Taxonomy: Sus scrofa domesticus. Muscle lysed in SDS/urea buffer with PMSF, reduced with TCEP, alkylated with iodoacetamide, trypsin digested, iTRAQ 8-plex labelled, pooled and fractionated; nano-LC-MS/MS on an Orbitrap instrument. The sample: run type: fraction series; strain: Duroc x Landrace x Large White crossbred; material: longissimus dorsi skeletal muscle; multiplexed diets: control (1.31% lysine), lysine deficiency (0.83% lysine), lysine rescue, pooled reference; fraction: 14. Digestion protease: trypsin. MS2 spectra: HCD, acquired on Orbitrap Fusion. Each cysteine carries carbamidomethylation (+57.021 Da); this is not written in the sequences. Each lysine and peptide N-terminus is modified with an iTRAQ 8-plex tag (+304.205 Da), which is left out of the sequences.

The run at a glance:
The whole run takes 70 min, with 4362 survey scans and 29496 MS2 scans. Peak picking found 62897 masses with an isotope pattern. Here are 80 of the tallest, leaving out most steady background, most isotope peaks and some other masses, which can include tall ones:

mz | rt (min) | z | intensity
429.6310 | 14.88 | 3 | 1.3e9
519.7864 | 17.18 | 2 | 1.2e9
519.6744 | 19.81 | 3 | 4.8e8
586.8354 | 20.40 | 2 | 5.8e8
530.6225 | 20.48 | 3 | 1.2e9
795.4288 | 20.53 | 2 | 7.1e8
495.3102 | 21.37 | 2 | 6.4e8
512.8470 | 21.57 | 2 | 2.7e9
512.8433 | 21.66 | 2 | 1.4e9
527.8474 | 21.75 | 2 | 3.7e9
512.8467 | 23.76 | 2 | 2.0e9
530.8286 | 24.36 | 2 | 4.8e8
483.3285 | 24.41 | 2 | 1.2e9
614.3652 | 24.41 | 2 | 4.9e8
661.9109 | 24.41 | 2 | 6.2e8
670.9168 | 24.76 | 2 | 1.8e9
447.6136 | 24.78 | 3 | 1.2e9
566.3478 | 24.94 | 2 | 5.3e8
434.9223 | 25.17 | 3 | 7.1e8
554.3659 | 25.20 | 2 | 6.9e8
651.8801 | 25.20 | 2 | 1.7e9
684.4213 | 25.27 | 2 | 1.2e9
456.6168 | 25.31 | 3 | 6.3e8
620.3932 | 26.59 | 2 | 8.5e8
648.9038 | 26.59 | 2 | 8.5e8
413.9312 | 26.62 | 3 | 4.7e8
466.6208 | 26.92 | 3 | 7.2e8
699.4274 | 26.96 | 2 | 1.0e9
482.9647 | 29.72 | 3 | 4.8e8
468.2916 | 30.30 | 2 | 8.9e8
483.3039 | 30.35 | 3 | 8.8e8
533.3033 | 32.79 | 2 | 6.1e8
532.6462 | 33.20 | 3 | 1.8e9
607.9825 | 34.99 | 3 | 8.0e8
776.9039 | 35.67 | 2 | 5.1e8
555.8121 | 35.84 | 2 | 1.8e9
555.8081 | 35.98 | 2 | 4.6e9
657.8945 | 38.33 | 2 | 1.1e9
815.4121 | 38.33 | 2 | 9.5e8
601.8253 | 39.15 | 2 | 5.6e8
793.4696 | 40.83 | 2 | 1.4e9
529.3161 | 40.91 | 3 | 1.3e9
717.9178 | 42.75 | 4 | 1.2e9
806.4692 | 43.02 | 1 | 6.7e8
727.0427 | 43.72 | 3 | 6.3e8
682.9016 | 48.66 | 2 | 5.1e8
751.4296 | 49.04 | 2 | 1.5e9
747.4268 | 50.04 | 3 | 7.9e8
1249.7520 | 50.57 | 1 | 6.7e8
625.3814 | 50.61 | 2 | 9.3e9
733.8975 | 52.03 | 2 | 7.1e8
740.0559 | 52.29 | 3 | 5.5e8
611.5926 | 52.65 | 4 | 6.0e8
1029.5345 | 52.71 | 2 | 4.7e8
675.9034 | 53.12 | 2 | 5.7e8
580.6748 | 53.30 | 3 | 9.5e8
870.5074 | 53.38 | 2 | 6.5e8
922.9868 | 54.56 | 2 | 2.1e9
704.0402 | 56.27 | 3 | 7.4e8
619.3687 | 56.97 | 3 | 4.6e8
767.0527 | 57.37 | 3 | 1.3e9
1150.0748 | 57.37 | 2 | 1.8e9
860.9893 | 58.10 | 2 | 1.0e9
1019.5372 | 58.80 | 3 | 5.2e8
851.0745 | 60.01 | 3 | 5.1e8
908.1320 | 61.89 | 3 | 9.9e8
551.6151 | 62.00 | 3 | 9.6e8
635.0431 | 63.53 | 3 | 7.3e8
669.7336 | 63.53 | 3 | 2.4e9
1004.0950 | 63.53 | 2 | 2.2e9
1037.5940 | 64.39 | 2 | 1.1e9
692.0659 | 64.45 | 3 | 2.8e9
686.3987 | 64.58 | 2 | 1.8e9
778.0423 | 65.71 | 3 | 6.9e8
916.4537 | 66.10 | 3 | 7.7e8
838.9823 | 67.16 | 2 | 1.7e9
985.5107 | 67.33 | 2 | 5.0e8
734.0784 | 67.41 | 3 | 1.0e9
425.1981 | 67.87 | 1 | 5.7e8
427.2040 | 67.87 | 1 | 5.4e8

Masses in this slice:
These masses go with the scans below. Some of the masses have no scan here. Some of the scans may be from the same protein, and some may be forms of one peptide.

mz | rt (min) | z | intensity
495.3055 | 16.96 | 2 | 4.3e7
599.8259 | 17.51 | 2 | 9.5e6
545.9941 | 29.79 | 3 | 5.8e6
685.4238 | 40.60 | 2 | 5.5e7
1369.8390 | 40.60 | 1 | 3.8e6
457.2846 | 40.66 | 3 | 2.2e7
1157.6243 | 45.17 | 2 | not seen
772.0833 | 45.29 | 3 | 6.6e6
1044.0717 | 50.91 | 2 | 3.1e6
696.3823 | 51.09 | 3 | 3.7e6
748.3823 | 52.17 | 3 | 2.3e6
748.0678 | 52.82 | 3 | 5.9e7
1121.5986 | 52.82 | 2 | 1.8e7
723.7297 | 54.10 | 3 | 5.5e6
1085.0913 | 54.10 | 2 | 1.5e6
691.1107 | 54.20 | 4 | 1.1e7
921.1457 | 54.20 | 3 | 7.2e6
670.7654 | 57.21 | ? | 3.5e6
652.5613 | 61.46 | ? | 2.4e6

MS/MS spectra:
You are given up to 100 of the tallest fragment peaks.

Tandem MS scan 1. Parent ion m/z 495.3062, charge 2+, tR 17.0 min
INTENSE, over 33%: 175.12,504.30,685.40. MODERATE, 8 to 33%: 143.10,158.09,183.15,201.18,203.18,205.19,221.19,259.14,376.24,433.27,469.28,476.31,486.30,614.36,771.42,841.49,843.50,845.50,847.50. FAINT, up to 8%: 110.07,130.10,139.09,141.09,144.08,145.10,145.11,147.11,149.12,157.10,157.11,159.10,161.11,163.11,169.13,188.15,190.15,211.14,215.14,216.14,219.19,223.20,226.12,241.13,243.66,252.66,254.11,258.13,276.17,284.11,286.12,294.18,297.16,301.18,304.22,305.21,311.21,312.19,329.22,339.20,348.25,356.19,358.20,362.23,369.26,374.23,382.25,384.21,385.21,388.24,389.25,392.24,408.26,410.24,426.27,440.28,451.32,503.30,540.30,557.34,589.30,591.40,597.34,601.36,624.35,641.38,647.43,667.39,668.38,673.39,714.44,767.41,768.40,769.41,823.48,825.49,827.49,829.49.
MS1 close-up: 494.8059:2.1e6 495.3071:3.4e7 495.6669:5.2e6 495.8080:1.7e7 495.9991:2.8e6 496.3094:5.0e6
Rank 1: AGAPITR - 99%
Fragment assignments: 157.11 (y1-H2O), 158.09 (y1-NH3), 175.12 (y1), 226.12 (int(GAP)), 243.66 (y4(2+)), 259.14 (y2-NH3), 276.17 (y2), 294.18 (int(PIT-H2O)), 312.19 (int(PIT)), 339.20 (int(GAPI)), 348.25 (a1), 376.24 (b1), 389.25 (y3), 469.28 (y4-NH3), 476.31 (a3), 486.30 (y4), 504.30 (b3), 557.34 (y5), 597.34 (y6-NH3), 601.36 (b4), 614.36 (y6), 714.44 (b5)

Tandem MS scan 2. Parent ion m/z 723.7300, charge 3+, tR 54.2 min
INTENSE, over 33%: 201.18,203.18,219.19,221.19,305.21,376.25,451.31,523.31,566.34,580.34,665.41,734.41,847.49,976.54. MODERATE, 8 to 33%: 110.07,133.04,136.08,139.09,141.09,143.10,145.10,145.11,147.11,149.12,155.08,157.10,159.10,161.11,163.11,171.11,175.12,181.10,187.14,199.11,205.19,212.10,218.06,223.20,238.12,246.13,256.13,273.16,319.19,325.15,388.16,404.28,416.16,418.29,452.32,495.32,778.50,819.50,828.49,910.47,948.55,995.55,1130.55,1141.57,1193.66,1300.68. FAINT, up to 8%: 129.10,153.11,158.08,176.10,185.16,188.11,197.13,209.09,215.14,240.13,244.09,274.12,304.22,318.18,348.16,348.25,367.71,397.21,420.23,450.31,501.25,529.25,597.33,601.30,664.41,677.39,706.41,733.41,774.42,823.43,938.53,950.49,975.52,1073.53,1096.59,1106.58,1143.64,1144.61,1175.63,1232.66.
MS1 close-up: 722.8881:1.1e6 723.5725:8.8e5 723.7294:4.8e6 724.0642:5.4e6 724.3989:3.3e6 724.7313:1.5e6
Rank 1: AFGPGLEPTGCIVDK - 99%
Fragment assignments: 133.04 (C(cam) immonium), 155.08 (int(GP)), 171.11 (int(GL)), 181.10 (int(PT-H2O)), 199.11 (int(PT)), 212.10 (int(GPG)), 218.06 (int(GC)), 238.12 (int(PTG-H2O)), 246.13 (int(CI-CO)), 256.13 (int(PTG)), 274.12 (int(CI)), 348.25 (a1), 376.25 (b1), 416.16 (int(PTGC)), 451.31 (y1), 495.32 (a2), 523.31 (b2), 566.34 (y2), 580.34 (b3), 597.33 (y8(2+)), 665.41 (y3), 677.39 (b4), 706.41 (a5), 734.41 (b5), 778.50 (y4), 819.50 (a6), 847.49 (b6), 938.53 (y5), 948.55 (a7), 976.54 (b7), 995.55 (y6), 1096.59 (y7), 1175.63 (y8-H2O), 1193.66 (y8)

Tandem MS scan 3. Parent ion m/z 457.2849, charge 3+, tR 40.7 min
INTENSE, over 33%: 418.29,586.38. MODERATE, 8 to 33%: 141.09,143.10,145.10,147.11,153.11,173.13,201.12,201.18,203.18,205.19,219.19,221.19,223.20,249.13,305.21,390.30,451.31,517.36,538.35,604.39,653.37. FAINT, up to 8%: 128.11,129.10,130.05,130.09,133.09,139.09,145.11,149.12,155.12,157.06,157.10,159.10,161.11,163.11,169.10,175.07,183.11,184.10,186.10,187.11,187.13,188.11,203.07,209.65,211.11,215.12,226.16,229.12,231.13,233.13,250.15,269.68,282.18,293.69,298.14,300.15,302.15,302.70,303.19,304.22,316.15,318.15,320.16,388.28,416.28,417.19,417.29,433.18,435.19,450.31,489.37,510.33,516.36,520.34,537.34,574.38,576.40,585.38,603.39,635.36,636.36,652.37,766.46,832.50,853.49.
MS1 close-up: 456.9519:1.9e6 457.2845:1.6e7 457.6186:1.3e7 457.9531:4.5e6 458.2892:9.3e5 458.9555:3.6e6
Rank 1: LVSIDSK - 99%
Fragment assignments: 169.10 (int(VS-H2O)), 173.13 (int(SI-CO)), 175.07 (int(DS-CO)), 183.11 (int(SI-H2O)), 187.11 (int(VS)), 201.12 (int(SI)), 203.07 (int(DS)), 226.16 (y1(2+)), 229.12 (int(ID)), 269.68 (y2(2+)), 298.14 (int(SID-H2O)), 316.15 (int(SID)), 390.30 (a1), 418.29 (b1), 451.31 (y1), 489.37 (a2), 517.36 (b2), 520.34 (y2-H2O), 538.35 (y2), 576.40 (a3), 586.38 (b3-H2O), 604.39 (b3), 635.36 (y3-H2O), 653.37 (y3), 766.46 (y4), 832.50 (b5), 853.49 (y5)

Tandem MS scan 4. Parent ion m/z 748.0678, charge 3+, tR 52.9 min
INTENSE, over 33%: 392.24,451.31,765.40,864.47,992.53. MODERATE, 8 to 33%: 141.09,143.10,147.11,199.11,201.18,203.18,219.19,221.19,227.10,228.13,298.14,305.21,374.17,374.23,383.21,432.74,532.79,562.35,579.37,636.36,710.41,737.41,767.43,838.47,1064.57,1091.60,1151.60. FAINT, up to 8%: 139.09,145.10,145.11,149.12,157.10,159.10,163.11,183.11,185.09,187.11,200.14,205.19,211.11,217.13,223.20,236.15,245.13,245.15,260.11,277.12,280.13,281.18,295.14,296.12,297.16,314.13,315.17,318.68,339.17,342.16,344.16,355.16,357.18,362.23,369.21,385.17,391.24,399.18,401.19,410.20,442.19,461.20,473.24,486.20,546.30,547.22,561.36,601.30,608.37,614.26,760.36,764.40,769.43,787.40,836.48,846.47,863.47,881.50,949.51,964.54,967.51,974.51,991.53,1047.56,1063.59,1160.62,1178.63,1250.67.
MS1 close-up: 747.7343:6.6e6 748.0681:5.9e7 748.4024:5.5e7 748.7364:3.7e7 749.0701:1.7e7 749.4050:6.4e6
Rank 1: SPFEVQVSPEAGMQK - 99%
Fragment assignments: 157.10 (int(SP-CO)), 185.09 (int(SP)), 187.11 (int(VS)), 199.11 (int(PE-CO)), 200.14 (int(VQ-CO)), 217.13 (int(PF-CO)), 227.10 (int(PE)), 228.13 (int(VQ)), 245.13 (int(PF)), 260.11 (int(MQ)), 277.12 (int(FE)), 280.13 (int(PEA-H2O)), 296.12 (int(SPE-H2O)), 298.14 (int(PEA)), 314.13 (int(SPE)), 339.17 (int(EVQ-H2O)), 355.16 (int(PEAG)), 357.18 (int(EVQ)), 385.17 (int(SPEA)), 392.24 (b1), 451.31 (y1), 486.20 (int(PEAGM)), 532.79 (y7(2+)), 561.36 (y2-H2O), 562.35 (y2-NH3), 579.37 (y2), 601.30 (int(PFEVQ)), 608.37 (a3), 614.26 (int(PEAGMQ)), 636.36 (b3), 710.41 (y3), 737.41 (a4), 765.40 (b4), 767.43 (y4), 836.48 (a5), 838.47 (y5), 864.47 (b5), 949.51 (y6-H2O), 964.54 (a6), 967.51 (y6), 974.51 (b6-H2O), 992.53 (b6), 1064.57 (y7), 1091.60 (b7), 1151.60 (y8), 1160.62 (b8-H2O), 1178.63 (b8), 1250.67 (y9)

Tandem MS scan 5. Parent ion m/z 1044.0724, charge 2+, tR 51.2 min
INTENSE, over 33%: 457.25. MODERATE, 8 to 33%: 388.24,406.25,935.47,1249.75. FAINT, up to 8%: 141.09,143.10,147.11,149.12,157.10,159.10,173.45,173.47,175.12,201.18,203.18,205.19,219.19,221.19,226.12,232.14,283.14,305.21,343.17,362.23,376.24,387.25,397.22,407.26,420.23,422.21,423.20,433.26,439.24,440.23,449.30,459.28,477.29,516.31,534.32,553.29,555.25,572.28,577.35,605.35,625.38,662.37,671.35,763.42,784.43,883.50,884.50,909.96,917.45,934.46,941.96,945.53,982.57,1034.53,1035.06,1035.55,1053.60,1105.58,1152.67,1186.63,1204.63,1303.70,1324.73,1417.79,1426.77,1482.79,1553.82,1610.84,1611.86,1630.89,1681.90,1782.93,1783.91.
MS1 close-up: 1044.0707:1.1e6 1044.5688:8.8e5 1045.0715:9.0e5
Rank 1: TAGAGTGDVAVVIVDPQGR - 99%
Fragment assignments: 175.12 (y1), 226.12 (int(PQ)), 232.14 (y2), 283.14 (int(PQG)), 343.17 (y3-NH3), 406.25 (b1), 439.24 (y4-H2O), 440.23 (y4-NH3), 449.30 (a2), 457.25 (y4), 477.29 (b2), 516.31 (b3-H2O), 534.32 (b3), 555.25 (y5-NH3), 572.28 (y5), 605.35 (b4), 662.37 (b5), 671.35 (y6), 763.42 (b6), 784.43 (y7), 883.50 (y8), 917.45 (b8-H2O), 935.47 (b8), 982.57 (y9), 1034.53 (b9), 1035.06 (precursor-H2O(2+)), 1035.55 (precursor-NH3(2+)), 1053.60 (y10), 1105.58 (b10), 1152.67 (y11), 1186.63 (b11-H2O), 1204.63 (b11), 1303.70 (b12), 1324.73 (y13), 1482.79 (y15), 1553.82 (y16), 1610.84 (y17), 1630.89 (b15), 1681.90 (y18)

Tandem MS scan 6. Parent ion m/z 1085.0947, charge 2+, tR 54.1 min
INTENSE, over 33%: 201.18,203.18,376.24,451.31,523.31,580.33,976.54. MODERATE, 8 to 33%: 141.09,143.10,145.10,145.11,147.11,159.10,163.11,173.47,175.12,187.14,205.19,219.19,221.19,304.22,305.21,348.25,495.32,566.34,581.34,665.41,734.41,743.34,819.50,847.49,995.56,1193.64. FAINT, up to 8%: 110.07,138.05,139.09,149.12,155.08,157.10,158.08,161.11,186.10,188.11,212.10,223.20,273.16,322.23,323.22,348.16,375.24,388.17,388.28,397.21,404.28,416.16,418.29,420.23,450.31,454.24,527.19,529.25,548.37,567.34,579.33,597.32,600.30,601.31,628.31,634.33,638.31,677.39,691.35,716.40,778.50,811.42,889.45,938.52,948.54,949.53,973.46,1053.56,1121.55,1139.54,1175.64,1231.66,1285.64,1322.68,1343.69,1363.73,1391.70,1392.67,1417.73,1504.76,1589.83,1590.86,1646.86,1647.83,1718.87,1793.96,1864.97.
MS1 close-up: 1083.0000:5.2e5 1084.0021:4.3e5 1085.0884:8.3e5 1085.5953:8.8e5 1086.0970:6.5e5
Same neutral mass as scan 2, in a different charge state and at about the same time. Shared peaks include that scan's y1, y2, y3, y4, y5, y6, y8 and y8(2+).
Rank 1: AFGPGLEPTGCIVDK - 99%
Fragment assignments: 155.08 (int(GP)), 212.10 (int(GPG)), 348.25 (a1), 376.24 (b1), 416.16 (int(PTGC)), 451.31 (y1), 495.32 (a2), 523.31 (b2), 566.34 (y2), 580.33 (b3), 597.32 (y8(2+)), 628.31 (int(PTGCIV)), 665.41 (y3), 677.39 (b4), 716.40 (b5-H2O), 734.41 (b5), 778.50 (y4), 819.50 (a6), 847.49 (b6), 938.52 (y5), 948.54 (a7), 976.54 (b7), 995.56 (y6), 1175.64 (y8-H2O), 1193.64 (y8), 1231.66 (b10), 1322.68 (y9), 1391.70 (b11), 1417.73 (y10-H2O), 1504.76 (b12), 1589.83 (y12), 1646.86 (y13), 1718.87 (b14), 1793.96 (y14)

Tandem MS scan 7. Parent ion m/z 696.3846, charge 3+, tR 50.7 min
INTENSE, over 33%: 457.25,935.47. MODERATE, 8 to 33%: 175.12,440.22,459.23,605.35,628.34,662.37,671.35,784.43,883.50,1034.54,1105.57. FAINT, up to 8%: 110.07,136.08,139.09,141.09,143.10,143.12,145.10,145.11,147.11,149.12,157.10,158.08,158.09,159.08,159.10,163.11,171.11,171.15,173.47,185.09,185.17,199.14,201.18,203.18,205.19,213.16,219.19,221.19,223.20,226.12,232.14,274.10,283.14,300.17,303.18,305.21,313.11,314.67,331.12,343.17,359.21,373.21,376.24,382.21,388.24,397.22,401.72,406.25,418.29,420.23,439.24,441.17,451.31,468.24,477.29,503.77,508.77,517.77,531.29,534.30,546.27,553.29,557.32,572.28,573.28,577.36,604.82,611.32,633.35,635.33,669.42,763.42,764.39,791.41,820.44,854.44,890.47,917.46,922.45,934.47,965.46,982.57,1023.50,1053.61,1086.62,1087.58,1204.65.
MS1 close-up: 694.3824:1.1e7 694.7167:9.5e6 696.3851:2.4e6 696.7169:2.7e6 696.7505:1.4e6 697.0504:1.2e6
The same neutral mass as scan 5, in a different charge state and at about the same time. The peaks in common include that scan's y2, y4, y5, y6, y7, y8, y9 and y10.
Rank 1: TAGAGTGDVAVVIVDPQGR - 99%
Fragment assignments: 143.12 (int(VA-CO)), 158.09 (y1-NH3), 159.08 (int(GT)), 171.11 (int(VA)), 171.15 (int(VV-CO)), 175.12 (y1), 185.17 (int(VI-CO)), 199.14 (int(VV)), 213.16 (int(VI)), 226.12 (int(PQ)), 232.14 (y2), 274.10 (int(TGD)), 283.14 (int(PQG)), 331.12 (int(GTGD)), 343.17 (y3-NH3), 406.25 (b1), 439.24 (y4-H2O), 440.22 (y4-NH3), 457.25 (y4), 477.29 (b2), 572.28 (y5), 577.36 (a4), 605.35 (b4), 662.37 (b5), 671.35 (y6), 763.42 (b6), 784.43 (y7), 820.44 (b7), 883.50 (y8), 917.46 (b8-H2O), 935.47 (b8), 982.57 (y9), 1034.54 (b9), 1053.61 (y10), 1087.58 (b10-H2O), 1105.57 (b10), 1204.65 (b11)

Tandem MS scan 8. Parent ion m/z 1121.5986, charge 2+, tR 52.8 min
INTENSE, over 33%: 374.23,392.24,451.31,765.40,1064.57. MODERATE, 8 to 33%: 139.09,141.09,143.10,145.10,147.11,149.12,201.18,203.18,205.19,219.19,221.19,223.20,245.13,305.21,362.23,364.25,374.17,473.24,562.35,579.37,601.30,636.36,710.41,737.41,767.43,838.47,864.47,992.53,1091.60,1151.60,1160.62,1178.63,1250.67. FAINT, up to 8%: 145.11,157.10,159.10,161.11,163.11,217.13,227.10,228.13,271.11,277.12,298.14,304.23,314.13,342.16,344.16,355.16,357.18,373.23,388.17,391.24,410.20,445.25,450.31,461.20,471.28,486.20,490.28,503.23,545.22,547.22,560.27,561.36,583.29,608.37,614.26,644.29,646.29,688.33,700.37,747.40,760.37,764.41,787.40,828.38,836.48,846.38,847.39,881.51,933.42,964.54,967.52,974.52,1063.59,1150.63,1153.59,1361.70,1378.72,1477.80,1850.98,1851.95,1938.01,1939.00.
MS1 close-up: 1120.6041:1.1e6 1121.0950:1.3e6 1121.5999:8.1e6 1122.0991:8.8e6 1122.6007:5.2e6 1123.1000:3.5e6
Same neutral mass as scan 4, at another charge and at about the same time. Recurring here: that scan's y2, y3, y4, y5, y6, y7, y8 and y9.
Rank 1: SPFEVQVSPEAGMQK - 99%
Fragment assignments: 217.13 (int(PF-CO)), 227.10 (int(PE)), 228.13 (int(VQ)), 245.13 (int(PF)), 277.12 (int(FE)), 298.14 (int(PEA)), 314.13 (int(SPE)), 355.16 (int(PEAG)), 357.18 (int(EVQ)), 364.25 (a1), 374.17 (int(PFE)), 388.17 (int(AGMQ)), 392.24 (b1), 451.31 (y1), 471.28 (b2-H2O), 473.24 (int(PFEV)), 486.20 (int(PEAGM)), 561.36 (y2-H2O), 562.35 (y2-NH3), 579.37 (y2), 601.30 (int(PFEVQ)), 608.37 (a3), 614.26 (int(PEAGMQ)), 636.36 (b3), 710.41 (y3), 737.41 (a4), 747.40 (b4-H2O), 765.40 (b4), 767.43 (y4), 836.48 (a5), 838.47 (y5), 864.47 (b5), 964.54 (a6), 967.52 (y6), 974.52 (b6-H2O), 992.53 (b6), 1064.57 (y7), 1091.60 (b7), 1150.63 (a8), 1151.60 (y8), 1160.62 (b8-H2O), 1178.63 (b8), 1250.67 (y9), 1361.70 (y10-NH3), 1378.72 (y10), 1477.80 (y11)

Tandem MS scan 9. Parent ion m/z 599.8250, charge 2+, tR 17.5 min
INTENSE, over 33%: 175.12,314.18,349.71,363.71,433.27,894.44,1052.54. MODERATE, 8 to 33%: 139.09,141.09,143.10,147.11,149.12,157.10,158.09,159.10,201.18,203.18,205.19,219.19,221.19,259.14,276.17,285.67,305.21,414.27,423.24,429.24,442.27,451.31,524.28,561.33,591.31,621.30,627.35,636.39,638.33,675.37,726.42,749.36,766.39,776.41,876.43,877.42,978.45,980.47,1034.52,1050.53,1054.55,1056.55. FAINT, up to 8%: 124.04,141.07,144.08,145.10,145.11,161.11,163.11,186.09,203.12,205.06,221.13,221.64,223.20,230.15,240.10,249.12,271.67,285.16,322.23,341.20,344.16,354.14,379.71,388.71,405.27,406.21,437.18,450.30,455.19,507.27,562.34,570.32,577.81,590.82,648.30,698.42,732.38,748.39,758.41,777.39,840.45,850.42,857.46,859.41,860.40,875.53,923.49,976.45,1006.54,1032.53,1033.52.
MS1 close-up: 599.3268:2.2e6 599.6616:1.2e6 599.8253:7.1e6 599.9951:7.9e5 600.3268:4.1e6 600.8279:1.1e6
Rank 1: QQNTFTR - 99%
Fragment assignments: 158.09 (y1-NH3), 175.12 (y1), 259.14 (y2-NH3), 276.17 (y2), 344.16 (int(QNT)), 406.21 (y3-NH3), 423.24 (y3), 433.27 (b1), 524.28 (y4), 561.33 (b2), 590.82 (precursor-H2O(2+)), 591.31 (precursor-NH3(2+)), 621.30 (y5-NH3), 638.33 (y5), 675.37 (b3), 749.36 (y6-NH3), 758.41 (b4-H2O), 766.39 (y6), 776.41 (b4), 923.49 (b5)

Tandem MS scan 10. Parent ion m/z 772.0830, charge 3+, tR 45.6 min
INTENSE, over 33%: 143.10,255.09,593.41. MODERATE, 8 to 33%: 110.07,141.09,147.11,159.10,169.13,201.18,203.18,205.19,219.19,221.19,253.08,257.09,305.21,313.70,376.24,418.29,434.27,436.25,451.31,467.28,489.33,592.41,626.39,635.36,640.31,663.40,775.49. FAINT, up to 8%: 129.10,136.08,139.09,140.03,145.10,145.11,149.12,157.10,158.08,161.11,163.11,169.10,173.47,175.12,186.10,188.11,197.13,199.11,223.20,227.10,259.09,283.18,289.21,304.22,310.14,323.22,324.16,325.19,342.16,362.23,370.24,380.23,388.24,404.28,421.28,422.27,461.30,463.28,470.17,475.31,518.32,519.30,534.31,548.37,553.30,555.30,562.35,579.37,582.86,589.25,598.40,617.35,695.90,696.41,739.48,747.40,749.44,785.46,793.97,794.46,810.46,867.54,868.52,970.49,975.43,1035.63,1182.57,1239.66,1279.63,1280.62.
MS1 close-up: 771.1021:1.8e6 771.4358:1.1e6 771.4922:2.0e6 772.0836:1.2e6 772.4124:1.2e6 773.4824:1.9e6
Rank 1: IAHIQPAPPDCFPDK - 99%
Fragment assignments: 110.07 (H immonium), 310.14 (int(PPD)), 313.70 (b3(2+)), 370.24 (b4(2+)), 418.29 (b1), 434.27 (b5(2+)), 451.31 (y1), 470.17 (int(PPDC)), 489.33 (b2), 518.32 (b7(2+)), 598.40 (a3), 626.39 (b3), 640.31 (y8(2+)), 663.40 (y3), 739.48 (b4), 810.46 (y4), 867.54 (b5), 970.49 (y5), 1035.63 (b7), 1182.57 (y7), 1279.63 (y8)

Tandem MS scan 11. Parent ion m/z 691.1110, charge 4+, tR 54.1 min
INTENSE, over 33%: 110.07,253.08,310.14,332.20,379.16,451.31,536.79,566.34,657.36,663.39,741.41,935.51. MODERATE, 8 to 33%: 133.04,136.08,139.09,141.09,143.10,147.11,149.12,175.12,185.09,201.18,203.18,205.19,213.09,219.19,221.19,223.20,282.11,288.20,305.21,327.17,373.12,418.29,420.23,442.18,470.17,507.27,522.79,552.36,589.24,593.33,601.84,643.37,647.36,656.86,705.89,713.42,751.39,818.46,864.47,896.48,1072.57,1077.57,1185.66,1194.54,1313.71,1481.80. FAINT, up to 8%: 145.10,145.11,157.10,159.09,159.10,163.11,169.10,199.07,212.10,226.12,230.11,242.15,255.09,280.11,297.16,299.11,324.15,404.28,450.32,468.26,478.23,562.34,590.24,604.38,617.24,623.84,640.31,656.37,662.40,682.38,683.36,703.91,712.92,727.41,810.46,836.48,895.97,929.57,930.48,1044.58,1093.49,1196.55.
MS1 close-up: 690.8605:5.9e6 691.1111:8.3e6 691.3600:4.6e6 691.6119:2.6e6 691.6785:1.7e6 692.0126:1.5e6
Rank 1: DSPFIAHIQPAPPDCFPDK isolated at M+1 - 99%
Fragment assignments: 110.07 (H immonium), 133.04 (C(cam) immonium), 157.10 (int(SP-CO)), 169.10 (int(PA)), 185.09 (int(SP)), 213.09 (int(PD)), 226.12 (int(QP)), 242.15 (int(IQ)), 297.16 (int(QPA)), 310.14 (int(PPD)), 332.20 (y3(2+)), 373.12 (int(PDC)), 420.23 (b1), 451.31 (y1), 470.17 (int(PPDC)), 478.23 (int(PAPPD)), 507.27 (b2), 536.79 (b7(2+)), 566.34 (y2), 593.33 (b8(2+)), 617.24 (int(PPDCF)), 640.31 (y8(2+)), 657.36 (b9(2+)), 663.39 (y3), 705.89 (b10(2+)), 741.41 (b11(2+)), 751.39 (b4), 810.46 (y4), 836.48 (a5), 864.47 (b5), 895.97 (b14(2+)), 896.48 (b14(2+) M+1), 935.51 (b6), 1044.58 (a7), 1072.57 (b7), 1185.66 (b8), 1313.71 (b9), 1481.80 (b11)

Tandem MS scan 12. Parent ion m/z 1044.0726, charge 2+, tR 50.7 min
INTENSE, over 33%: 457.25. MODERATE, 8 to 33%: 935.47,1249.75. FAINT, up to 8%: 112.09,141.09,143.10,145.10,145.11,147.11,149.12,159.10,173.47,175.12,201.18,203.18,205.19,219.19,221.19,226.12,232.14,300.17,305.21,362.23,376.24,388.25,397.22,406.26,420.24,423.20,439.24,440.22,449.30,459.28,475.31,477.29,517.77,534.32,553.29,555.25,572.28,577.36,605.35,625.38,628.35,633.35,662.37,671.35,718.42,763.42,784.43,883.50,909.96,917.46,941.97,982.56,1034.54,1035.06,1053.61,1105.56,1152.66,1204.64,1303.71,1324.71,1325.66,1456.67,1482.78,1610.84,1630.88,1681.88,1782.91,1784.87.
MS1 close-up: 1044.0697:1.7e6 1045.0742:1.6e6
Same precursor as scan 5 and at about the same time. The peaks in common include that scan's y8, y9, y10, y11, y13, y15, y17 and y18.
Rank 1: TAGAGTGDVAVVIVDPQGR - 99%
Fragment assignments: 112.09 (R-NH3 immonium), 175.12 (y1), 226.12 (int(PQ)), 232.14 (y2), 406.26 (b1), 439.24 (y4-H2O), 440.22 (y4-NH3), 449.30 (a2), 457.25 (y4), 477.29 (b2), 534.32 (b3), 555.25 (y5-NH3), 572.28 (y5), 577.36 (a4), 605.35 (b4), 662.37 (b5), 671.35 (y6), 763.42 (b6), 784.43 (y7), 883.50 (y8), 917.46 (b8-H2O), 935.47 (b8), 982.56 (y9), 1034.54 (b9), 1035.06 (precursor-H2O(2+)), 1053.61 (y10), 1105.56 (b10), 1152.66 (y11), 1204.64 (b11), 1303.71 (b12), 1324.71 (y13), 1482.78 (y15), 1610.84 (y17), 1630.88 (b15), 1681.88 (y18)

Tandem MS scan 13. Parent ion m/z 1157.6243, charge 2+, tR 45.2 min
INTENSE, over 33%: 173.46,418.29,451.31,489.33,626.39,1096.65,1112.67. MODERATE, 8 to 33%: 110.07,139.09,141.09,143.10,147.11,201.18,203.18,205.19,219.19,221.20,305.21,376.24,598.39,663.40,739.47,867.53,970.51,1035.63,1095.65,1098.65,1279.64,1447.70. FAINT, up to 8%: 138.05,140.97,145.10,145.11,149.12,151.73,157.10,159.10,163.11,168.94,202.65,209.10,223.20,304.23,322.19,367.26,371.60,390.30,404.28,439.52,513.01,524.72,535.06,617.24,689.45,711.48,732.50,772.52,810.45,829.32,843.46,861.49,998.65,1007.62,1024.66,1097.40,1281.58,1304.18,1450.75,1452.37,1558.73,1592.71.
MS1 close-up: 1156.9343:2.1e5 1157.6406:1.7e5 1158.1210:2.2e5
Same neutral mass as scan 10, in a different charge state and at about the same time. Recurring here: scan 10's b4, b5, b7, y1, y3, y4, y5 and y8.
Rank 1: IAHIQPAPPDCFPDK - 99%
Fragment assignments: 110.07 (H immonium), 305.21 (cleaved tag), 322.19 (int(AHI)), 390.30 (a1), 418.29 (b1), 451.31 (y1), 489.33 (b2), 598.39 (a3), 626.39 (b3), 663.40 (y3), 711.48 (a4), 739.47 (b4), 810.45 (y4), 867.53 (b5), 970.51 (y5), 1007.62 (a7), 1035.63 (b7), 1279.64 (y8), 1447.70 (y10), 1558.73 (y11-NH3)

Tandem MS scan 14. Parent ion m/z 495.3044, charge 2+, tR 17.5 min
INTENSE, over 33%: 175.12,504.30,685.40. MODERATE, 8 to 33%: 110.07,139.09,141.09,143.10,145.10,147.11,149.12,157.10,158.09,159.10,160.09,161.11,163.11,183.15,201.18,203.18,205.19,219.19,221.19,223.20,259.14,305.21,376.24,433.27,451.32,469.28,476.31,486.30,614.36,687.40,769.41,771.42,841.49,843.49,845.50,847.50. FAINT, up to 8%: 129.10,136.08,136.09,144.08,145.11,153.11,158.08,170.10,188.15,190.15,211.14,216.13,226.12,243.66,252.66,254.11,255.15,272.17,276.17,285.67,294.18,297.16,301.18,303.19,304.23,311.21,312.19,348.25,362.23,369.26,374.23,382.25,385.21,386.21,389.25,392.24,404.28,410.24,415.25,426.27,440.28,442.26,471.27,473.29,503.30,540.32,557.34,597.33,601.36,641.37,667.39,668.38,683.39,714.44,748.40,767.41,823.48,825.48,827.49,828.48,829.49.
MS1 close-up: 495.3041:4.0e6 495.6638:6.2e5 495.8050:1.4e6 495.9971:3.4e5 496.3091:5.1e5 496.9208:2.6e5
The same precursor as scan 1 and at about the same time. Shared peaks include scan 1's b5, y1, y2, y3, y4, y4(2+), y5 and y6.
Rank 1: AGAPITR - 99%
Fragment assignments: 158.09 (y1-NH3), 175.12 (y1), 226.12 (int(GAP)), 243.66 (y4(2+)), 259.14 (y2-NH3), 276.17 (y2), 294.18 (int(PIT-H2O)), 312.19 (int(PIT)), 348.25 (a1), 376.24 (b1), 389.25 (y3), 433.27 (b2), 469.28 (y4-NH3), 476.31 (a3), 486.30 (y4), 504.30 (b3), 540.32 (y5-NH3), 557.34 (y5), 597.33 (y6-NH3), 601.36 (b4), 614.36 (y6), 714.44 (b5)

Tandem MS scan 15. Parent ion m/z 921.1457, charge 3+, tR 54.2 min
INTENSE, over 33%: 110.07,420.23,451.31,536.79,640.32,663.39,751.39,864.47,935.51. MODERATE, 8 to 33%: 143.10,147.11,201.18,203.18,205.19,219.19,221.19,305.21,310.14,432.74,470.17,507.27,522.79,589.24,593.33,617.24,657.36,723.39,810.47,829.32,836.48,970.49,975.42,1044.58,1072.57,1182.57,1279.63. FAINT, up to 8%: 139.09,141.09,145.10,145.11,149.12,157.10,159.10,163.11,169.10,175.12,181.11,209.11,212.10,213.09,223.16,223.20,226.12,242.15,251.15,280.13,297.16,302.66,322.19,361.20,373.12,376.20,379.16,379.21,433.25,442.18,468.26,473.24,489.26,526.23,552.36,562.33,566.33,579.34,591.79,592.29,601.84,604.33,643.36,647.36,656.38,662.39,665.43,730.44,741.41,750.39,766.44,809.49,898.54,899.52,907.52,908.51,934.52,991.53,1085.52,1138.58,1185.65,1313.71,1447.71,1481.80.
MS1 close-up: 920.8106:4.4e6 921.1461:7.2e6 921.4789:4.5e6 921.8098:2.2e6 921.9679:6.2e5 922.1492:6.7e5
Rank 1: DSPFIAHIQPAPPDCFPDK isolated at M+1 - 99%
Fragment assignments: 110.07 (H immonium), 169.10 (int(PA)), 213.09 (int(PD)), 223.16 (int(HI-CO)), 226.12 (int(QP)), 242.15 (int(IQ)), 251.15 (int(HI)), 297.16 (int(QPA)), 310.14 (int(PPD)), 322.19 (int(IAH)), 373.12 (int(PDC)), 379.21 (int(HIQ)), 420.23 (b1), 451.31 (y1), 470.17 (int(PPDC)), 489.26 (b2-H2O), 507.27 (b2), 536.79 (b7(2+)), 591.79 (y7(2+)), 592.29 (y7(2+) M+1), 593.33 (b8(2+)), 604.33 (b3), 617.24 (int(PPDCF)), 640.32 (y8(2+)), 657.36 (b9(2+)), 663.39 (y3), 723.39 (a4), 741.41 (b11(2+)), 751.39 (b4), 810.47 (y4), 836.48 (a5), 864.47 (b5), 907.52 (a6), 935.51 (b6), 970.49 (y5), 1044.58 (a7), 1072.57 (b7), 1085.52 (y6), 1182.57 (y7), 1185.65 (b8), 1279.63 (y8), 1313.71 (b9), 1447.71 (y10), 1481.80 (b11)

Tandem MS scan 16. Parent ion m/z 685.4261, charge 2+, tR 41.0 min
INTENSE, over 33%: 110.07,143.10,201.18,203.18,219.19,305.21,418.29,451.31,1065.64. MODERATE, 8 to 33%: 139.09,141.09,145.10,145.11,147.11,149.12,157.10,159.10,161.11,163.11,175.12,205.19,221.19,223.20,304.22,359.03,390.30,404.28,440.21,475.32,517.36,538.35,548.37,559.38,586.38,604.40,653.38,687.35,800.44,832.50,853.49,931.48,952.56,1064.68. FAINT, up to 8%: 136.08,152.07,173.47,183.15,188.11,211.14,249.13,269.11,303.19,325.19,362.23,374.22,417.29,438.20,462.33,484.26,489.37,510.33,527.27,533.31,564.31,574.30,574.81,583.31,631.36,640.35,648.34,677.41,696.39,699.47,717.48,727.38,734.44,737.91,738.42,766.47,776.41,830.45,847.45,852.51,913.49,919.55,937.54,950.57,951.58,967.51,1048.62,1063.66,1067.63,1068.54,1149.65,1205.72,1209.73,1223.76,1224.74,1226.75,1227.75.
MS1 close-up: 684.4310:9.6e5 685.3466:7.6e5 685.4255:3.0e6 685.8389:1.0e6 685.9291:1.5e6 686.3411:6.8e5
Same neutral mass as scan 3, in a different charge state and at about the same time. The peaks in common include that scan's b2, b3, b5, y1, y2, y3, y4 and y5.
Rank 1: LVSIDSK - 99%
Fragment assignments: 390.30 (a1), 418.29 (b1), 451.31 (y1), 489.37 (a2), 517.36 (b2), 538.35 (y2), 586.38 (b3-H2O), 604.40 (b3), 653.38 (y3), 699.47 (b4-H2O), 717.48 (b4), 766.47 (y4), 832.50 (b5), 853.49 (y5), 919.55 (b6), 952.56 (y6)

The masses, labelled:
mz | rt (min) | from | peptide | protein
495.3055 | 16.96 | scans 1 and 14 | AGAPITR | FLNC
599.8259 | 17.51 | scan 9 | QQNTFTR | FLNC
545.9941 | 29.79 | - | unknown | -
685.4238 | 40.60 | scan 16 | LVSIDSK | FLNC
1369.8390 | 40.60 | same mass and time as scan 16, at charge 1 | LVSIDSK | FLNC
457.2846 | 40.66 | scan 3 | LVSIDSK | FLNC
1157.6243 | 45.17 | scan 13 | IAHIQPAPPDCFPDK | FLNC
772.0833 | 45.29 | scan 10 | IAHIQPAPPDCFPDK | FLNC
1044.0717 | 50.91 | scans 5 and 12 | TAGAGTGDVAVVIVDPQGR | FLNC
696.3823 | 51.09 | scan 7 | TAGAGTGDVAVVIVDPQGR | FLNC
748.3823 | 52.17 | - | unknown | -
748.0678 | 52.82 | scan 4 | SPFEVQVSPEAGMQK | FLNC
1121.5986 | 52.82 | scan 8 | SPFEVQVSPEAGMQK | FLNC
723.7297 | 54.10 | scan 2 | AFGPGLEPTGCIVDK | FLNC
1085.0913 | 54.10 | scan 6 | AFGPGLEPTGCIVDK | FLNC
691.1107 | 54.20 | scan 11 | DSPFIAHIQPAPPDCFPDK isolated at M+1 | FLNC
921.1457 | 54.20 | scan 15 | DSPFIAHIQPAPPDCFPDK isolated at M+1 | FLNC
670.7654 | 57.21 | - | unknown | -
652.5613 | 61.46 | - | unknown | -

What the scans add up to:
- Scans 1, 2, 3, 4, 5, 6, 7, 8, 9, 10, 11, 12, 13, 14, 15 and 16: 8 peptides of Filamin C (FLNC, A0A8D0QL10). These scans cover residues 39-45, 115-121, 403-421, 456-462, 581-595, 673-691 and 694-708 of its 2741 residues.